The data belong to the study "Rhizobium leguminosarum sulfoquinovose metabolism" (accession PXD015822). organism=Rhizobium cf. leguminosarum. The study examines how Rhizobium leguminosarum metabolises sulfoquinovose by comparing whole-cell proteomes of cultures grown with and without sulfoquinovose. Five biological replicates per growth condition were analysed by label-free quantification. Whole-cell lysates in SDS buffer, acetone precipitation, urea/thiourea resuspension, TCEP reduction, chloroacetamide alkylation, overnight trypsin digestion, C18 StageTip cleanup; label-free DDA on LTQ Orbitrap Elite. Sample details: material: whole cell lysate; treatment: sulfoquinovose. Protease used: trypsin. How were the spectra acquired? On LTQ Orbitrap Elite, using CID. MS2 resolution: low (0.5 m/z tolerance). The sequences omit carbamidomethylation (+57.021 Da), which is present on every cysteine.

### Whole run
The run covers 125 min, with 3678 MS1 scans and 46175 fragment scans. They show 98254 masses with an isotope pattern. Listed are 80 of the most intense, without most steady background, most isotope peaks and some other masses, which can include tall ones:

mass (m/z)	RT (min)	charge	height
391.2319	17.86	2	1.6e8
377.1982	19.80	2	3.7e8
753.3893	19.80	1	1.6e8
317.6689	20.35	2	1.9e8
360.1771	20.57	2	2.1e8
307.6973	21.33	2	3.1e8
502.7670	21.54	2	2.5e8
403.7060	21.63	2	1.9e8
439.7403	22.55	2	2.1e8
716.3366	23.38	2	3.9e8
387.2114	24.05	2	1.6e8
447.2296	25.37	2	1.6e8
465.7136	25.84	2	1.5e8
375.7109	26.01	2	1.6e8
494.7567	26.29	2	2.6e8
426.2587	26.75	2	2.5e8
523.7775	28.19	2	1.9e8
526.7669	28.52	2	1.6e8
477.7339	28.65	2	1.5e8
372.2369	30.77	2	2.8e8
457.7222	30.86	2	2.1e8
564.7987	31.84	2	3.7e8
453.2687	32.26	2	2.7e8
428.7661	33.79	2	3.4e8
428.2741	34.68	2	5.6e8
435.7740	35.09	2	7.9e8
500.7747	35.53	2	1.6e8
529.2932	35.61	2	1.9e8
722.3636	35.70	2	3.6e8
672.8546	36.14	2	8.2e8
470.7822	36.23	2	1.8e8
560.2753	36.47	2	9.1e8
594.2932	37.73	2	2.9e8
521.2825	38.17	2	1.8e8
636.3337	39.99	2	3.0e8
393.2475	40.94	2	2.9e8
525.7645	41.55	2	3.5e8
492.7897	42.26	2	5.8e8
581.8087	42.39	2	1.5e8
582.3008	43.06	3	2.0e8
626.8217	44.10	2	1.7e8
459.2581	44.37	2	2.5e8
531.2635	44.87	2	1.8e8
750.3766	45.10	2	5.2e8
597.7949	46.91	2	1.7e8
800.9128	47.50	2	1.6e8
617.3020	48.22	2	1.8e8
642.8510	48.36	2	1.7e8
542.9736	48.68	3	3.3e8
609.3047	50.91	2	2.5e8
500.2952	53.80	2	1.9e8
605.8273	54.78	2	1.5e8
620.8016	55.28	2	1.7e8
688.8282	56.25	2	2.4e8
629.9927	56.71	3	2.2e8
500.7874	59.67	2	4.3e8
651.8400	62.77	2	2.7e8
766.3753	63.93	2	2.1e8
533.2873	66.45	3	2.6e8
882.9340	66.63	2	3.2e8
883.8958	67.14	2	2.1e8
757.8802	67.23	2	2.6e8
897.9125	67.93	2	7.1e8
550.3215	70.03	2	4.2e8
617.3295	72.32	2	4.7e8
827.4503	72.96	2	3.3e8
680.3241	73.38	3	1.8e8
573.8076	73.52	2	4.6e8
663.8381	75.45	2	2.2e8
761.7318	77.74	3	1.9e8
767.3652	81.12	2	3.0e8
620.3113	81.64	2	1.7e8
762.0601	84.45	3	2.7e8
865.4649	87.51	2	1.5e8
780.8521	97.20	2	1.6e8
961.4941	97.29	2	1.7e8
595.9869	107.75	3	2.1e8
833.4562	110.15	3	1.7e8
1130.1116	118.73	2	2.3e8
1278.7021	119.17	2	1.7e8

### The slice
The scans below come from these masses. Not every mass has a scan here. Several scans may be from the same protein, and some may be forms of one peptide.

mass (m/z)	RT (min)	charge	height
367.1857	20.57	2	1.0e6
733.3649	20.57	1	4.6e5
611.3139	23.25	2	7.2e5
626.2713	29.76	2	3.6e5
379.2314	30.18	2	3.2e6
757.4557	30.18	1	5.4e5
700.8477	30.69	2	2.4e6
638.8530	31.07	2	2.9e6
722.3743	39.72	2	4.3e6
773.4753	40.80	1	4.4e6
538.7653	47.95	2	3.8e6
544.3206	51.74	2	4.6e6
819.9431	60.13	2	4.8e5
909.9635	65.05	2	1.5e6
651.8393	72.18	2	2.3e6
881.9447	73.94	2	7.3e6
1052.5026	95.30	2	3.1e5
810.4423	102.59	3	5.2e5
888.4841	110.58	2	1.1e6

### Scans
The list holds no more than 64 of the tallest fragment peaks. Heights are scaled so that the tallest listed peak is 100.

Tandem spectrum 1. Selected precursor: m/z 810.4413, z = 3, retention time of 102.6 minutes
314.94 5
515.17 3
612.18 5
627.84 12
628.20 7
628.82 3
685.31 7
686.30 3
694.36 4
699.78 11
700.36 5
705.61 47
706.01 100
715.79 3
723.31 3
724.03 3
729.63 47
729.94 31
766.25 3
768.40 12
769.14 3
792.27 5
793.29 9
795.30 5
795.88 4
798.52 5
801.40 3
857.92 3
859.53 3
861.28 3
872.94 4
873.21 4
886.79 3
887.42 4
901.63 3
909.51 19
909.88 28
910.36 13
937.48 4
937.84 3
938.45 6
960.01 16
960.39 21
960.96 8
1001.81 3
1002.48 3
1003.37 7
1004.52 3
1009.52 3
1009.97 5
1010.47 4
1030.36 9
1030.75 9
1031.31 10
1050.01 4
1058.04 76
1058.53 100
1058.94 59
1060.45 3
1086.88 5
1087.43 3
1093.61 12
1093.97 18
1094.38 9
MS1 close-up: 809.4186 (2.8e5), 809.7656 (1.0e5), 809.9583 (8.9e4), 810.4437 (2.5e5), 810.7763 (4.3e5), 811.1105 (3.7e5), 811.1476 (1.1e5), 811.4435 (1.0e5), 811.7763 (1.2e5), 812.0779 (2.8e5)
Proposed peptide: GWAPVTPMPHTPPYVLGLINLR
Conf.: 0.99
From: Chemotaxis protein CheW (B5P46_18095, A0A4V1P1F6, Rhizobium leguminosarum)
Annotation: 612.18 b6 | 627.84 y11^2 or b12-18^2 | 706.01 y19^3 | 729.63 y20^3 | 798.52 y7 | 872.94 b16^2 | 909.88 y16^2 | 937.48 b9 | 960.39 y17^2 | 1009.52 y18^2 | 1058.53 y19^2 | 1093.97 y20^2

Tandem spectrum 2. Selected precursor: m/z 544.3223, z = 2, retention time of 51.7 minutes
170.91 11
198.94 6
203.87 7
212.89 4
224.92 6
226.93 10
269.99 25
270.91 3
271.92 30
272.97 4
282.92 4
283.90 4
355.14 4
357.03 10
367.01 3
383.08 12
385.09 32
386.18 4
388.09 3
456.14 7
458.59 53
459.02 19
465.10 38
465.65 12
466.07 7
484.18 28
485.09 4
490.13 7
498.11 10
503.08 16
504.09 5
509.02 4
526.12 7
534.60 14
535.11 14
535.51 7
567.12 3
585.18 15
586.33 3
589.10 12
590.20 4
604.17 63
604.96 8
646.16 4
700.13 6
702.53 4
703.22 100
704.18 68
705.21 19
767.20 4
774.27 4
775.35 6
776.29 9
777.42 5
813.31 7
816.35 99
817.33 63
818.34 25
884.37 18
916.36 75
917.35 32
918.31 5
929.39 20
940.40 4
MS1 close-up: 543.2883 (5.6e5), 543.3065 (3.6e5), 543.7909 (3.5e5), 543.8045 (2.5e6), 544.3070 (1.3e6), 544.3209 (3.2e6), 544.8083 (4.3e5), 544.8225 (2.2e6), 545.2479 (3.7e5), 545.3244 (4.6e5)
Proposed peptide: SAIIVTDIAGK
Conf.: 0.99
From: Chemotaxis protein CheW (B5P46_18095, A0A4V1P1F6, Rhizobium leguminosarum)
Annotation: 203.87 y2 | 271.92 b3 | 357.03 a4 | 367.01 b4-18 | 385.09 b4 | 386.18 b4 13C | 388.09 y4 | 465.10 y9^2 | 484.18 b5 | 503.08 y5 | 504.09 y5 13C | 535.11 parent-18^2 | 567.12 b6-18 | 585.18 b6 | 586.33 b6 13C | 604.17 y6 | 700.13 b7 | 703.22 y7 | 813.31 b8 | 816.35 y8 | 817.33 y8 13C | 884.37 b9 | 929.39 y9

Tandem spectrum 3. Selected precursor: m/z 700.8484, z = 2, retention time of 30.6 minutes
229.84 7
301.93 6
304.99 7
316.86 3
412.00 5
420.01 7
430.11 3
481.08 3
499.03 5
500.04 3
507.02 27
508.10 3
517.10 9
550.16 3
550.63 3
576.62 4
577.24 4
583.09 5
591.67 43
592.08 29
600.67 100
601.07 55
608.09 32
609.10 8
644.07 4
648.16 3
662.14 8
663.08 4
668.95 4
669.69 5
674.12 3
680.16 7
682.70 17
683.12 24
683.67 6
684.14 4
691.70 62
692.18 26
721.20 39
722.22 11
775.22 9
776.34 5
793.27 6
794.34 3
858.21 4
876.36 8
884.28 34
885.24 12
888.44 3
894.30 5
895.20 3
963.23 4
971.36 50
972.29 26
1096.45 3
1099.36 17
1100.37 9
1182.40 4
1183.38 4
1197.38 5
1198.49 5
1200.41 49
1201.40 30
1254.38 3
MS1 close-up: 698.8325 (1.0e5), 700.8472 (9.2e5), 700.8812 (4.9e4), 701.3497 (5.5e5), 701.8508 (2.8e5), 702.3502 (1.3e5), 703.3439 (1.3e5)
Proposed peptide: TVTQSYLTSDTGK
Conf.: 0.99
From: Apolipoprotein A1/A4/E domain-containing protein (HLI17_17240, A0A7Y2R601, Rhizobium laguerreae)
Annotation: 301.93 b3 | 304.99 y3 | 412.00 b4-18 | 420.01 y4 | 430.11 b4 | 499.03 b5-18 | 507.02 y5 | 508.10 y5 13C | 517.10 b5 | 550.16 y10^2 | 591.67 y11-18^2 | 600.67 y11^2 | 608.09 y6 | 609.10 y6 13C | 662.14 b6-18 | 680.16 b6 | 691.70 parent-18^2 | 721.20 y7 | 722.22 y7 13C | 775.22 b7-18 | 793.27 b7 | 794.34 b7 13C | 876.36 b8-18 | 884.28 y8 | 885.24 y8 13C | 894.30 b8 | 895.20 b8 13C | 971.36 y9 | 972.29 y9 13C | 1096.45 b10 | 1099.36 y10 | 1100.37 y10 13C | 1182.40 y11-18 | 1183.38 y11-17 | 1197.38 b11 | 1200.41 y11 | 1201.40 y11 13C | 1254.38 b12

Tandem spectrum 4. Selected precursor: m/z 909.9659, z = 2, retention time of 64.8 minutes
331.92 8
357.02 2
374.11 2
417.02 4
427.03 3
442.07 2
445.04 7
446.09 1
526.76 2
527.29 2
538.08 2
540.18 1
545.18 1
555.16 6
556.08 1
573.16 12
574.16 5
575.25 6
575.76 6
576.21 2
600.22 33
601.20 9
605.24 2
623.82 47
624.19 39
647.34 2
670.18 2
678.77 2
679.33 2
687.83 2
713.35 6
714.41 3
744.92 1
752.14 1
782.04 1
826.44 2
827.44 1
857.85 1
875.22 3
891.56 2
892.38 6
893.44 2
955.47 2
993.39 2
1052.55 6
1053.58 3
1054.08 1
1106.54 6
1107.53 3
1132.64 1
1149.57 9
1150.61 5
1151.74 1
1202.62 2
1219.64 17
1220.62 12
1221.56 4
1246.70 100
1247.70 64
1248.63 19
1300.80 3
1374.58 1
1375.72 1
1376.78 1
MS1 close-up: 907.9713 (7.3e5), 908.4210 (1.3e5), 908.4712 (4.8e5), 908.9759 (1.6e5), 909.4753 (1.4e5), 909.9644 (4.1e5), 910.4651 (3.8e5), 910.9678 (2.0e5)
Proposed peptide: SEDLQPPPEIIPEAQR
Conf.: 0.99
From: Chemotaxis protein CheW (B5P46_18095, A0A4V1P1F6, Rhizobium leguminosarum)
Annotation: 331.92 b3 | 417.02 a4 | 427.03 b4-18 | 445.04 b4 | 446.09 b4 13C | 555.16 b5-18 | 573.16 b5 | 574.16 b5 13C | 575.25 y10^2 | 600.22 y5 | 601.20 y5 13C | 623.82 y11^2 | 713.35 y6 | 714.41 y6 13C | 826.44 y7 | 827.44 y7 13C | 993.39 b9 | 1052.55 y9 | 1053.58 y9 13C | 1106.54 b10 | 1107.53 b10 13C | 1149.57 y10 | 1150.61 y10 13C | 1202.62 b11-17 | 1219.64 b11 | 1220.62 b11 13C | 1246.70 y11 | 1247.70 y11 13C

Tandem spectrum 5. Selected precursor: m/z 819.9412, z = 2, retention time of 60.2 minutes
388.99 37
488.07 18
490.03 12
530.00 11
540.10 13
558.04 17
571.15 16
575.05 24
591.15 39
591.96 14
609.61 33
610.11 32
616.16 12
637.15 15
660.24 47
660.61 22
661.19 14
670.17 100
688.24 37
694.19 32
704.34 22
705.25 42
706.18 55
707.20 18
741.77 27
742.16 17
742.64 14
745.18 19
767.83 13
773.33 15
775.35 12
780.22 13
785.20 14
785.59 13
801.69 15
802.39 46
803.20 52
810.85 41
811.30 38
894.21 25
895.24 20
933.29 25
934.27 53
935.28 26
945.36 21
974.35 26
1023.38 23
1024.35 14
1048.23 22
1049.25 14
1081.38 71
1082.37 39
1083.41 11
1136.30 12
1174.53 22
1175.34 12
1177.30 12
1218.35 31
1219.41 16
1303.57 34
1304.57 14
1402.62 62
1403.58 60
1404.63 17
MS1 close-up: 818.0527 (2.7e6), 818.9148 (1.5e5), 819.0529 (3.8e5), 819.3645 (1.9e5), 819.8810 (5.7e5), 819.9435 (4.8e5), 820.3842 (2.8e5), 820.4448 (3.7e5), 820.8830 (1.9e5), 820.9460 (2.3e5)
Proposed peptide: HVVESLNSLSVDIAR
Conf.: 0.90
From: Apolipoprotein A1/A4/E domain-containing protein (HLI17_17240, A0A7Y2R601, Rhizobium laguerreae)
Annotation: 637.15 a6 | 660.24 y6 | 773.33 y7 | 810.85 parent-18^2 | 974.35 y9 | 1174.53 y11 | 1175.34 y11 13C | 1303.57 y12 | 1304.57 y12 13C | 1402.62 y13 | 1403.58 y13 13C

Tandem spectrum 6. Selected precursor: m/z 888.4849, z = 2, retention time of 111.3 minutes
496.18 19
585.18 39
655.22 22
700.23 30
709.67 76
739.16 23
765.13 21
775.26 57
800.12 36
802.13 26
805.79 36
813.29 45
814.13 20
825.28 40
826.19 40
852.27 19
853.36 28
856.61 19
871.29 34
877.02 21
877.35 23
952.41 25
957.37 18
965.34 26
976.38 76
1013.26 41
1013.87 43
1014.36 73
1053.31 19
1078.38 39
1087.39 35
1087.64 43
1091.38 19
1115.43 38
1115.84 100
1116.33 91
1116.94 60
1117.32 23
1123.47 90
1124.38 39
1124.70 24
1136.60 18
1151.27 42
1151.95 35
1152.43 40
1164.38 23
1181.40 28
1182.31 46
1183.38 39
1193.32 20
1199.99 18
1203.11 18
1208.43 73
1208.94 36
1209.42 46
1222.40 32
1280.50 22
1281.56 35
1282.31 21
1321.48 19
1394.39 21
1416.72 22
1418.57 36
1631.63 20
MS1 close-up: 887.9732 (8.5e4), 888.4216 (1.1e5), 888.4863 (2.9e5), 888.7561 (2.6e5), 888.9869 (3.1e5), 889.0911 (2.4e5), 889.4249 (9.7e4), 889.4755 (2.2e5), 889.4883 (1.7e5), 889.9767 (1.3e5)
Proposed peptide: LVGLLVEQVSDMMTIK
Conf.: 0.90
From: Chemotaxis protein CheW (B5P46_18095, A0A4V1P1F6, Rhizobium leguminosarum)
Annotation: 496.18 b5 | 825.28 y7 | 1136.60 b11-17 | 1181.40 y10 | 1280.50 y11

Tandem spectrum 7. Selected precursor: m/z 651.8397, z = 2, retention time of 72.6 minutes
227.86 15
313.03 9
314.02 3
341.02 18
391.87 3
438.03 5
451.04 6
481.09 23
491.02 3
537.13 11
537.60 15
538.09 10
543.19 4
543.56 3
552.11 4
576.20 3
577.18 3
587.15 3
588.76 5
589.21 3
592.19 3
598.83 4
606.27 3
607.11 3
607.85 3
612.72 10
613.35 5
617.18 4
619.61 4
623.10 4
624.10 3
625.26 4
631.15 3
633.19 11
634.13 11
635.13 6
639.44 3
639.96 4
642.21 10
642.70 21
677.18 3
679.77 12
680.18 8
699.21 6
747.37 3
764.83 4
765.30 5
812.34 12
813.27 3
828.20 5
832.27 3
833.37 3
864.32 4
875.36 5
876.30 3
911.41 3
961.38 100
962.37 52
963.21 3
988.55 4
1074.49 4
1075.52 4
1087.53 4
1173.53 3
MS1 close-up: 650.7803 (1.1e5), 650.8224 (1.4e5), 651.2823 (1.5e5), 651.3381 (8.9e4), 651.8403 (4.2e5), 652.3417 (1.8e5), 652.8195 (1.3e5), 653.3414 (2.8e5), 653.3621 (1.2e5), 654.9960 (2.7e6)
Proposed peptide: GAVIPVIDMACR picked at isotope +1
Conf.: 0.99
From: Chemotaxis protein CheW (B5P46_18095, A0A4V1P1F6, Rhizobium leguminosarum)
Annotation: 227.86 b3 | 313.03 a4 | 341.02 b4 | 438.03 b5 | 481.09 y8^2 | 537.13 y4 | 537.60 y9^2 | 642.21 parent-18^2 | 864.32 y7 | 961.38 y8 | 962.37 y8 13C | 1074.49 y9 | 1173.53 y10

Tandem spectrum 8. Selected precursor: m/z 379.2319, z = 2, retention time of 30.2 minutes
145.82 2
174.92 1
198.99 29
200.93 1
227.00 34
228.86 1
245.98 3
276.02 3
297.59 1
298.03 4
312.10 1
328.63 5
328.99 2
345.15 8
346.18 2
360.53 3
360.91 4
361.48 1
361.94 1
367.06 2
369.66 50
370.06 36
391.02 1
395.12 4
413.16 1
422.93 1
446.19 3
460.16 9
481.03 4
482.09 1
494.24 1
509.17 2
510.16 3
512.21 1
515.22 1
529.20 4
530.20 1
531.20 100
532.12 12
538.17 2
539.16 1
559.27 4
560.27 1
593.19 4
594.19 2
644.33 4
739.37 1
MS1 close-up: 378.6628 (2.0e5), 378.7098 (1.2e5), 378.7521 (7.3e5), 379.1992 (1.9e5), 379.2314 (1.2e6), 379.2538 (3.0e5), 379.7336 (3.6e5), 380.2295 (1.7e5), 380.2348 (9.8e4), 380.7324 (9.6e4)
Proposed peptide: LLADVAR
Conf.: 0.95
From: Apolipoprotein A1/A4/E domain-containing protein (HLI17_17240, A0A7Y2R601, Rhizobium laguerreae)
Annotation: 198.99 a2 | 227.00 b2 | 245.98 y2 | 298.03 b3 | 345.15 y3 | 370.06 parent-18^2 | 395.12 b4-18 | 413.16 b4 | 460.16 y4 | 531.20 y5 | 532.12 y5 13C | 644.33 y6

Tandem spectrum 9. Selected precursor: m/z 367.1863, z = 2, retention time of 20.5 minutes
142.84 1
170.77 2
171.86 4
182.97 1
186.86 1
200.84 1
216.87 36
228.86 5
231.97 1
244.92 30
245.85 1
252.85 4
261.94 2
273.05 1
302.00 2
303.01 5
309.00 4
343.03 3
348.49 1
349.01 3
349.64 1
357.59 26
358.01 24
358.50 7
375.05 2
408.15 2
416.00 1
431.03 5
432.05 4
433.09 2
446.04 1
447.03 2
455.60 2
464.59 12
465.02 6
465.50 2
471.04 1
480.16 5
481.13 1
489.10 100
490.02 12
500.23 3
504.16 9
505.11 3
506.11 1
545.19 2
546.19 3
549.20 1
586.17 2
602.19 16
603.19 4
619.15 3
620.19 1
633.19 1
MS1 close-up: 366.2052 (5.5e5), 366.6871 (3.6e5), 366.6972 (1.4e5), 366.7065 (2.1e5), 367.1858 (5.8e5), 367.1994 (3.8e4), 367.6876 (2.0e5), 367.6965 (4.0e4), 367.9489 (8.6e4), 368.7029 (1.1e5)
Proposed peptide: MLGEAGR
Conf.: 0.90
From: Apolipoprotein A1/A4/E domain-containing protein (HLI17_17240, A0A7Y2R601, Rhizobium laguerreae)
Annotation: 216.87 a2 or y4^2 | 244.92 b2 | 303.01 y3 | 358.01 parent-18^2 | 431.03 b4 | 489.10 y5 | 490.02 y5 13C | 602.19 y6 | 603.19 y6 13C

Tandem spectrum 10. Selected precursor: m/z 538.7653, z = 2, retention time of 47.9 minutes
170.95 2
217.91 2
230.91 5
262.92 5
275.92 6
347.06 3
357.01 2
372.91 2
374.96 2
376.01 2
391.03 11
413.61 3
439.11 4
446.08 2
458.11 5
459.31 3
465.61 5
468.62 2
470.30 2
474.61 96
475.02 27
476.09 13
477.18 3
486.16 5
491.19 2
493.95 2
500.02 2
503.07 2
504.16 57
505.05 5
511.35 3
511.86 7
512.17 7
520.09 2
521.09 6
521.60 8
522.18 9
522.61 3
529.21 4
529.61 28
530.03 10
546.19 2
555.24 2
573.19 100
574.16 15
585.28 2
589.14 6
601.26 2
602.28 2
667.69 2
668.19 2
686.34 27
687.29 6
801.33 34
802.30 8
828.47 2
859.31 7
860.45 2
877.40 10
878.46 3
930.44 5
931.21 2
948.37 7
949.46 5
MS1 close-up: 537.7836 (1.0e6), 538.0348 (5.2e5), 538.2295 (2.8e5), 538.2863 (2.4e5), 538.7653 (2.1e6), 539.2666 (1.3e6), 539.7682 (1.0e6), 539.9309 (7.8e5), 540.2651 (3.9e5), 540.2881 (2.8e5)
Proposed peptide: GAFDLPEEAK
Conf.: 0.99
From: Apolipoprotein A1/A4/E domain-containing protein (HLI17_17240, A0A7Y2R601, Rhizobium laguerreae)
Annotation: 275.92 b3 | 347.06 y3 | 391.03 b4 | 458.11 y4-18 | 474.61 y8^2 | 486.16 b5-18 | 504.16 b5 | 505.05 b5 13C | 529.61 parent-18^2 | 555.24 y5-18 | 573.19 y5 | 574.16 y5 13C | 601.26 b6 | 686.34 y6 | 687.29 y6 13C | 801.33 y7 | 802.30 y7 13C | 859.31 b8 | 860.45 b8 13C | 948.37 y8 | 949.46 y8 13C

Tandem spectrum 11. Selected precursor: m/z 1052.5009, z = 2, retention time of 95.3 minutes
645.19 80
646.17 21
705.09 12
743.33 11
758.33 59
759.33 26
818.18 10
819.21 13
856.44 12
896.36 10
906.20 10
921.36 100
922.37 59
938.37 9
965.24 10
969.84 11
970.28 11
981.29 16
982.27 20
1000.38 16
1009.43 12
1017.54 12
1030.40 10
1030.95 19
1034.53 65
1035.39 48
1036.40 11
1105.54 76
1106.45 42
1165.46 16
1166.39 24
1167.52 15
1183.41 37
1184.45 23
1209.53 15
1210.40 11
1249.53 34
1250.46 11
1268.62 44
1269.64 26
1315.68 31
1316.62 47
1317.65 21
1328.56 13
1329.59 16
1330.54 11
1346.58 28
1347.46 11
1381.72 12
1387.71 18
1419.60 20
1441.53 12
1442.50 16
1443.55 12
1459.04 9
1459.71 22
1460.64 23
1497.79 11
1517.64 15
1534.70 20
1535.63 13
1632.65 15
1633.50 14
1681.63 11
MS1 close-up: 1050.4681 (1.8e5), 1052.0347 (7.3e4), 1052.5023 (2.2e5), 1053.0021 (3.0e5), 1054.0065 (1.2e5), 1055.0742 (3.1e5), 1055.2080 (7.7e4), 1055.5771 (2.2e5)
Proposed peptide: EYNNSDLYALYIGNLADR
Conf.: 0.90
From: Lytic murein transglycosylase family protein (DLJ82_3111, A0A2Z4YKT5, Rhizobium leguminosarum)
Annotation: 645.19 y6 | 646.17 y6 13C | 758.33 y7 | 759.33 y7 13C | 818.18 b7-18 | 819.21 b7-17 | 921.36 y8 | 922.37 y8 13C | 981.29 b8-18 | 982.27 b8-17 | 1034.53 y9 | 1035.39 y9 13C | 1105.54 y10 | 1106.45 y10 13C | 1165.46 b10-18 | 1166.39 b10-17 | 1167.52 b10-17 13C | 1183.41 b10 | 1184.45 b10 13C | 1268.62 y11 | 1269.64 y11 13C | 1328.56 b11-18 | 1329.59 b11-17 | 1330.54 b11-17 13C | 1346.58 b11 | 1347.46 b11 13C | 1381.72 y12 | 1441.53 b12-18 | 1442.50 b12-17 | 1443.55 b12-17 13C | 1459.71 b12 | 1460.64 b12 13C

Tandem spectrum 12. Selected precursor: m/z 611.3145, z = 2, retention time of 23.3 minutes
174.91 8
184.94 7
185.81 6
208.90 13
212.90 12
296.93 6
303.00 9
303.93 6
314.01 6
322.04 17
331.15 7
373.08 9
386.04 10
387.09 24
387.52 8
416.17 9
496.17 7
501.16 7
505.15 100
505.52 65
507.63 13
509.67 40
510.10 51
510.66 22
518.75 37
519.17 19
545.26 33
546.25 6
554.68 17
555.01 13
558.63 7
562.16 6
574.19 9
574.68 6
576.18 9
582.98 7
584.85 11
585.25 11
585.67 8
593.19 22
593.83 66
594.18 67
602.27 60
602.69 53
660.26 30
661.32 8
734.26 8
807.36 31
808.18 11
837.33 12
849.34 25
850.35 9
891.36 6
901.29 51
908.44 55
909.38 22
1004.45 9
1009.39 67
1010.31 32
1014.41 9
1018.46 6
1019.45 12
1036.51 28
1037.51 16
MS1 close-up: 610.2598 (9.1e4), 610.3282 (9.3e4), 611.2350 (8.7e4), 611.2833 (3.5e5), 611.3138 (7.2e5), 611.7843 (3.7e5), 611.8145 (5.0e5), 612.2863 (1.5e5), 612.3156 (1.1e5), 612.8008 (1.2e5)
Proposed peptide: GQQTFDEIKR
Conf.: 0.99
From: Apolipoprotein A1/A4/E domain-containing protein (HLI17_17240, A0A7Y2R601, Rhizobium laguerreae)
Annotation: 174.91 y1 | 296.93 b3-17 | 314.01 b3 | 331.15 y5^2 | 387.09 a4 | 416.17 y3 | 518.75 y8^2 | 545.26 y4 | 546.25 y4 13C | 562.16 b5 | 582.98 y9^2 | 602.27 parent-18^2 | 660.26 y5 | 661.32 y5 13C | 807.36 y6 | 808.18 y6 13C | 908.44 y7 | 909.38 y7 13C | 1018.46 y8-18 | 1019.45 y8-17 or a9 | 1036.51 y8 | 1037.51 y8 13C

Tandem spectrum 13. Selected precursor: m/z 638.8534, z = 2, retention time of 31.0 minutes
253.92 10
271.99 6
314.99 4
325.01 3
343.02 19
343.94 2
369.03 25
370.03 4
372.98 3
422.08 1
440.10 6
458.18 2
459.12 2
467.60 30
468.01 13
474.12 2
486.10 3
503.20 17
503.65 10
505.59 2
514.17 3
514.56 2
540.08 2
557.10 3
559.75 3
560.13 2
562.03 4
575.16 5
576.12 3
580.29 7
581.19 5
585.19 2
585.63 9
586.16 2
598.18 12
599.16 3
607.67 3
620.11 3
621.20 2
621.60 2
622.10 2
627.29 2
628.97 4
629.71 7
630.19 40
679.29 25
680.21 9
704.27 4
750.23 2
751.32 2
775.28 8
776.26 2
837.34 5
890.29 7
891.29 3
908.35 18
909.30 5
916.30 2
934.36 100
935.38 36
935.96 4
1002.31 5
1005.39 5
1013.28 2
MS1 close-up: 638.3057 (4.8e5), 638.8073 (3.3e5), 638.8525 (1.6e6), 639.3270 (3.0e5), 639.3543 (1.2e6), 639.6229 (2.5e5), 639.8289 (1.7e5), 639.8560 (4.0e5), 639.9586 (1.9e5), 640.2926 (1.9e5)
Proposed peptide: GTIAPSAPAAAPPR
Conf.: 0.99
From: Apolipoprotein A1/A4/E domain-containing protein (HLI17_17240, A0A7Y2R601, Rhizobium laguerreae)
Annotation: 253.92 b3-18 or y2-18 | 314.99 a4 | 325.01 b4-18 | 343.02 b4 | 369.03 y3 | 370.03 y3 13C | 467.60 y10^2 | 503.20 y11^2 | 559.75 y12^2 | 598.18 b7 | 599.16 b7 13C | 630.19 parent-18^2 | 679.29 y7 | 680.21 y7 13C | 750.23 y8 | 890.29 b11-18 | 891.29 b11-18 13C | 908.35 b11 | 909.30 b11 13C | 934.36 y10 | 935.38 y10 13C

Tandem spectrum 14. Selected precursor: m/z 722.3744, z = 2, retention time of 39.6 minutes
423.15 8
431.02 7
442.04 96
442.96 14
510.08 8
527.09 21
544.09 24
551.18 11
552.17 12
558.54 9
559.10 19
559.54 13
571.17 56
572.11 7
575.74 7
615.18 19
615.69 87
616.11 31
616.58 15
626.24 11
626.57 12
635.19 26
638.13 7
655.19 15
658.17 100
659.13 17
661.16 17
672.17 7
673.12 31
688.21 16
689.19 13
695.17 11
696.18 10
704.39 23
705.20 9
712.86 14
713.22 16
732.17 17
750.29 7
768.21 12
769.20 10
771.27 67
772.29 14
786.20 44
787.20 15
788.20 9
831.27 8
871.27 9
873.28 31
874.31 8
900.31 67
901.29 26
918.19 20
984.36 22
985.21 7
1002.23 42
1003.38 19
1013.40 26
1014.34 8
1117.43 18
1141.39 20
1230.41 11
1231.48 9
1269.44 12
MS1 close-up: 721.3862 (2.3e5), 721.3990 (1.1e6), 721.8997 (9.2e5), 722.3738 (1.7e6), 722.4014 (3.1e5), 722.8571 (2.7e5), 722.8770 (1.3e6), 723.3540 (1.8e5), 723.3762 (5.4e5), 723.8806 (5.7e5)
Proposed peptide: SSQQLEISEPVAR
Conf.: 0.99
From: Apolipoprotein A1/A4/E domain-containing protein (HLI17_17240, A0A7Y2R601, Rhizobium laguerreae)
Annotation: 431.02 b4 | 442.04 y4 | 442.96 y4 13C | 527.09 b5-17 | 544.09 b5 | 571.17 y5 | 572.11 y5 13C | 635.19 y11^2 | 655.19 b6-18 | 658.17 y6 | 659.13 y6 13C | 673.12 b6 | 713.22 parent-18^2 | 768.21 b7-18 | 771.27 y7 | 772.29 y7 13C | 786.20 b7 | 787.20 b7 13C | 873.28 b8 | 874.31 b8 13C | 900.31 y8 | 901.29 y8 13C | 984.36 b9-18 | 1002.23 b9 | 1003.38 b9 13C | 1013.40 y9 | 1014.34 y9 13C | 1141.39 y10 | 1269.44 b12 or y11

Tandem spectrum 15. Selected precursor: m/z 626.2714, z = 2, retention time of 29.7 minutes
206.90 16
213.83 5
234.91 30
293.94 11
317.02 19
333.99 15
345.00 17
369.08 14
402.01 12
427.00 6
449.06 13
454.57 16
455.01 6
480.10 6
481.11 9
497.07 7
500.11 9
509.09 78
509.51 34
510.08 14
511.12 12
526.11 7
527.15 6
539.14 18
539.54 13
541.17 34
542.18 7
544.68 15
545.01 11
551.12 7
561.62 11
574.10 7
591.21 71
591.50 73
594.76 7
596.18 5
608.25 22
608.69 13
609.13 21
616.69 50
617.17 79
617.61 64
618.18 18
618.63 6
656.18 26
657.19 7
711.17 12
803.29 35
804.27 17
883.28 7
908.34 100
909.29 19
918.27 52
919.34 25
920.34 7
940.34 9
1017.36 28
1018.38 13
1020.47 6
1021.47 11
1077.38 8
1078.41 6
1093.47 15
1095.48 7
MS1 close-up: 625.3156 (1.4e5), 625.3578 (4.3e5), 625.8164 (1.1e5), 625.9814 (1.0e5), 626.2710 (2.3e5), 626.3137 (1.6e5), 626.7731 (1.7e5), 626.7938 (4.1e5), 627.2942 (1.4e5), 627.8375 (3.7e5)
Proposed peptide: YAVDFDGDGHR
Conf.: 0.99
From: Lytic murein transglycosylase family protein (DLJ82_3111, A0A2Z4YKT5, Rhizobium leguminosarum)
Annotation: 206.90 a2 | 234.91 b2 | 333.99 b3 | 369.08 y3 | 402.01 y7^2 | 449.06 b4 | 509.09 y9^2 | 539.14 b10^2 | 541.17 y5 | 542.18 y5 13C | 544.68 y10^2 | 596.18 b5 | 617.17 parent-18^2 | 656.18 y6 | 657.19 y6 13C | 711.17 b6 | 803.29 y7 | 804.27 y7 13C | 883.28 b8 | 918.27 y8 | 919.34 y8 13C | 940.34 b9 | 1017.36 y9 | 1018.38 y9 13C | 1077.38 b10 | 1078.41 b10 13C

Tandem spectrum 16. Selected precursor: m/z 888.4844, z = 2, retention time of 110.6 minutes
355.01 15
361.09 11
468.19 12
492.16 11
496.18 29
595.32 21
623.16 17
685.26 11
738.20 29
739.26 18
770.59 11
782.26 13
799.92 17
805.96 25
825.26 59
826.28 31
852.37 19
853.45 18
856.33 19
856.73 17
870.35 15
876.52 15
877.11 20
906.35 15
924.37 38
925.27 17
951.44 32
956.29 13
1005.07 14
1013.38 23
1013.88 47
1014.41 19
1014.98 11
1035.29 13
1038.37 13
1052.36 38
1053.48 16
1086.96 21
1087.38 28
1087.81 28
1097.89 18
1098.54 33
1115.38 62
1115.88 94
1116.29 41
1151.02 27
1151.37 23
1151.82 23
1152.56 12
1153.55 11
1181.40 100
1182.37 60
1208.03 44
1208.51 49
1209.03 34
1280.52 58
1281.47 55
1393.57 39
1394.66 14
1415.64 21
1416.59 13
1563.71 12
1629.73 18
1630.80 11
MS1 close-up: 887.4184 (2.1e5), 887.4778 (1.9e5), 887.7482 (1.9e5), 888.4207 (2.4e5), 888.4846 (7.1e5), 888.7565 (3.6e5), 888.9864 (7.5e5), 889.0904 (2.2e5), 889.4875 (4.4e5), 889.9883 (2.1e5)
The same precursor as scan 6. The peaks in common include that scan's b5, y7, y10 and y11.
Proposed peptide: LVGLLVEQVSDMMTIK
Conf.: 0.99
From: Chemotaxis protein CheW (B5P46_18095, A0A4V1P1F6, Rhizobium leguminosarum)
Annotation: 361.09 y3 | 468.19 a5 | 492.16 y4 | 496.18 b5 | 595.32 b6 | 623.16 y5 | 738.20 y6 | 739.26 y6 13C | 782.26 y14^2 | 825.26 y7 | 826.28 y7 13C | 852.37 b8 | 906.35 y8-18 | 924.37 y8 | 925.27 y8 13C | 951.44 b9 | 1038.37 b10 | 1052.36 y9 | 1053.48 y9 13C | 1153.55 b11 | 1181.40 y10 | 1182.37 y10 13C | 1280.52 y11 | 1281.47 y11 13C | 1393.57 y12 | 1394.66 y12 13C | 1415.64 b13 | 1416.59 b13 13C | 1563.71 y14 | 1629.73 b15 | 1630.80 b15 13C

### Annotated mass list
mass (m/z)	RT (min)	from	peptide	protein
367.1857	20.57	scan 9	MLGEAGR	Apolipoprotein A1/A4/E domain-containing protein (A0A7Y2R601)
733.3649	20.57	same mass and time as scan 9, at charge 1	MLGEAGR	Apolipoprotein A1/A4/E domain-containing protein (A0A7Y2R601)
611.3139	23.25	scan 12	GQQTFDEIKR	Apolipoprotein A1/A4/E domain-containing protein (A0A7Y2R601)
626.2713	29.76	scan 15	YAVDFDGDGHR	Lytic murein transglycosylase family protein (A0A2Z4YKT5)
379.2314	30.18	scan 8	LLADVAR	Apolipoprotein A1/A4/E domain-containing protein (A0A7Y2R601)
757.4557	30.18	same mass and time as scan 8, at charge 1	LLADVAR	Apolipoprotein A1/A4/E domain-containing protein (A0A7Y2R601)
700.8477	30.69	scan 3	TVTQSYLTSDTGK	Apolipoprotein A1/A4/E domain-containing protein (A0A7Y2R601)
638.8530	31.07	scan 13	GTIAPSAPAAAPPR	Apolipoprotein A1/A4/E domain-containing protein (A0A7Y2R601)
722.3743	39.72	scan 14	SSQQLEISEPVAR	Apolipoprotein A1/A4/E domain-containing protein (A0A7Y2R601)
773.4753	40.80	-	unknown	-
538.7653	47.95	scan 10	GAFDLPEEAK	Apolipoprotein A1/A4/E domain-containing protein (A0A7Y2R601)
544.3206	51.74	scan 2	SAIIVTDIAGK	Chemotaxis protein CheW (A0A4V1P1F6)
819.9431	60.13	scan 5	HVVESLNSLSVDIAR	Apolipoprotein A1/A4/E domain-containing protein (A0A7Y2R601)
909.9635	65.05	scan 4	SEDLQPPPEIIPEAQR	Chemotaxis protein CheW (A0A4V1P1F6)
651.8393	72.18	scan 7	GAVIPVIDMACR picked at isotope +1	Chemotaxis protein CheW (A0A4V1P1F6)
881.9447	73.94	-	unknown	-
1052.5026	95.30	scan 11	EYNNSDLYALYIGNLADR	Lytic murein transglycosylase family protein (A0A2Z4YKT5)
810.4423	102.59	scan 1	GWAPVTPMPHTPPYVLGLINLR	Chemotaxis protein CheW (A0A4V1P1F6)
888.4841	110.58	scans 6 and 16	LVGLLVEQVSDMMTIK	Chemotaxis protein CheW (A0A4V1P1F6)

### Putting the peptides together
- Scans 1, 2, 4, 6, 7 and 16: 5 peptides of Chemotaxis protein CheW (B5P46_18095, A0A4V1P1F6, Rhizobium leguminosarum). These scans cover residues 38-71 and 83-125 of its 156 residues.
- Scans 3, 5, 8, 9, 10, 12, 13 and 14: 8 peptides of Apolipoprotein A1/A4/E domain-containing protein (HLI17_17240, A0A7Y2R601, Rhizobium laguerreae). These scans cover residues 1990-1996, 2048-2057, 2084-2096, 2131-2144, 2217-2231, 2262-2271, 2293-2299 and 2305-2317 of its 2330 residues.
- Scans 11 and 15: 2 peptides of Lytic murein transglycosylase family protein (DLJ82_3111, A0A2Z4YKT5, Rhizobium leguminosarum). These scans cover residues 224-234 and 334-351 of its 427 residues.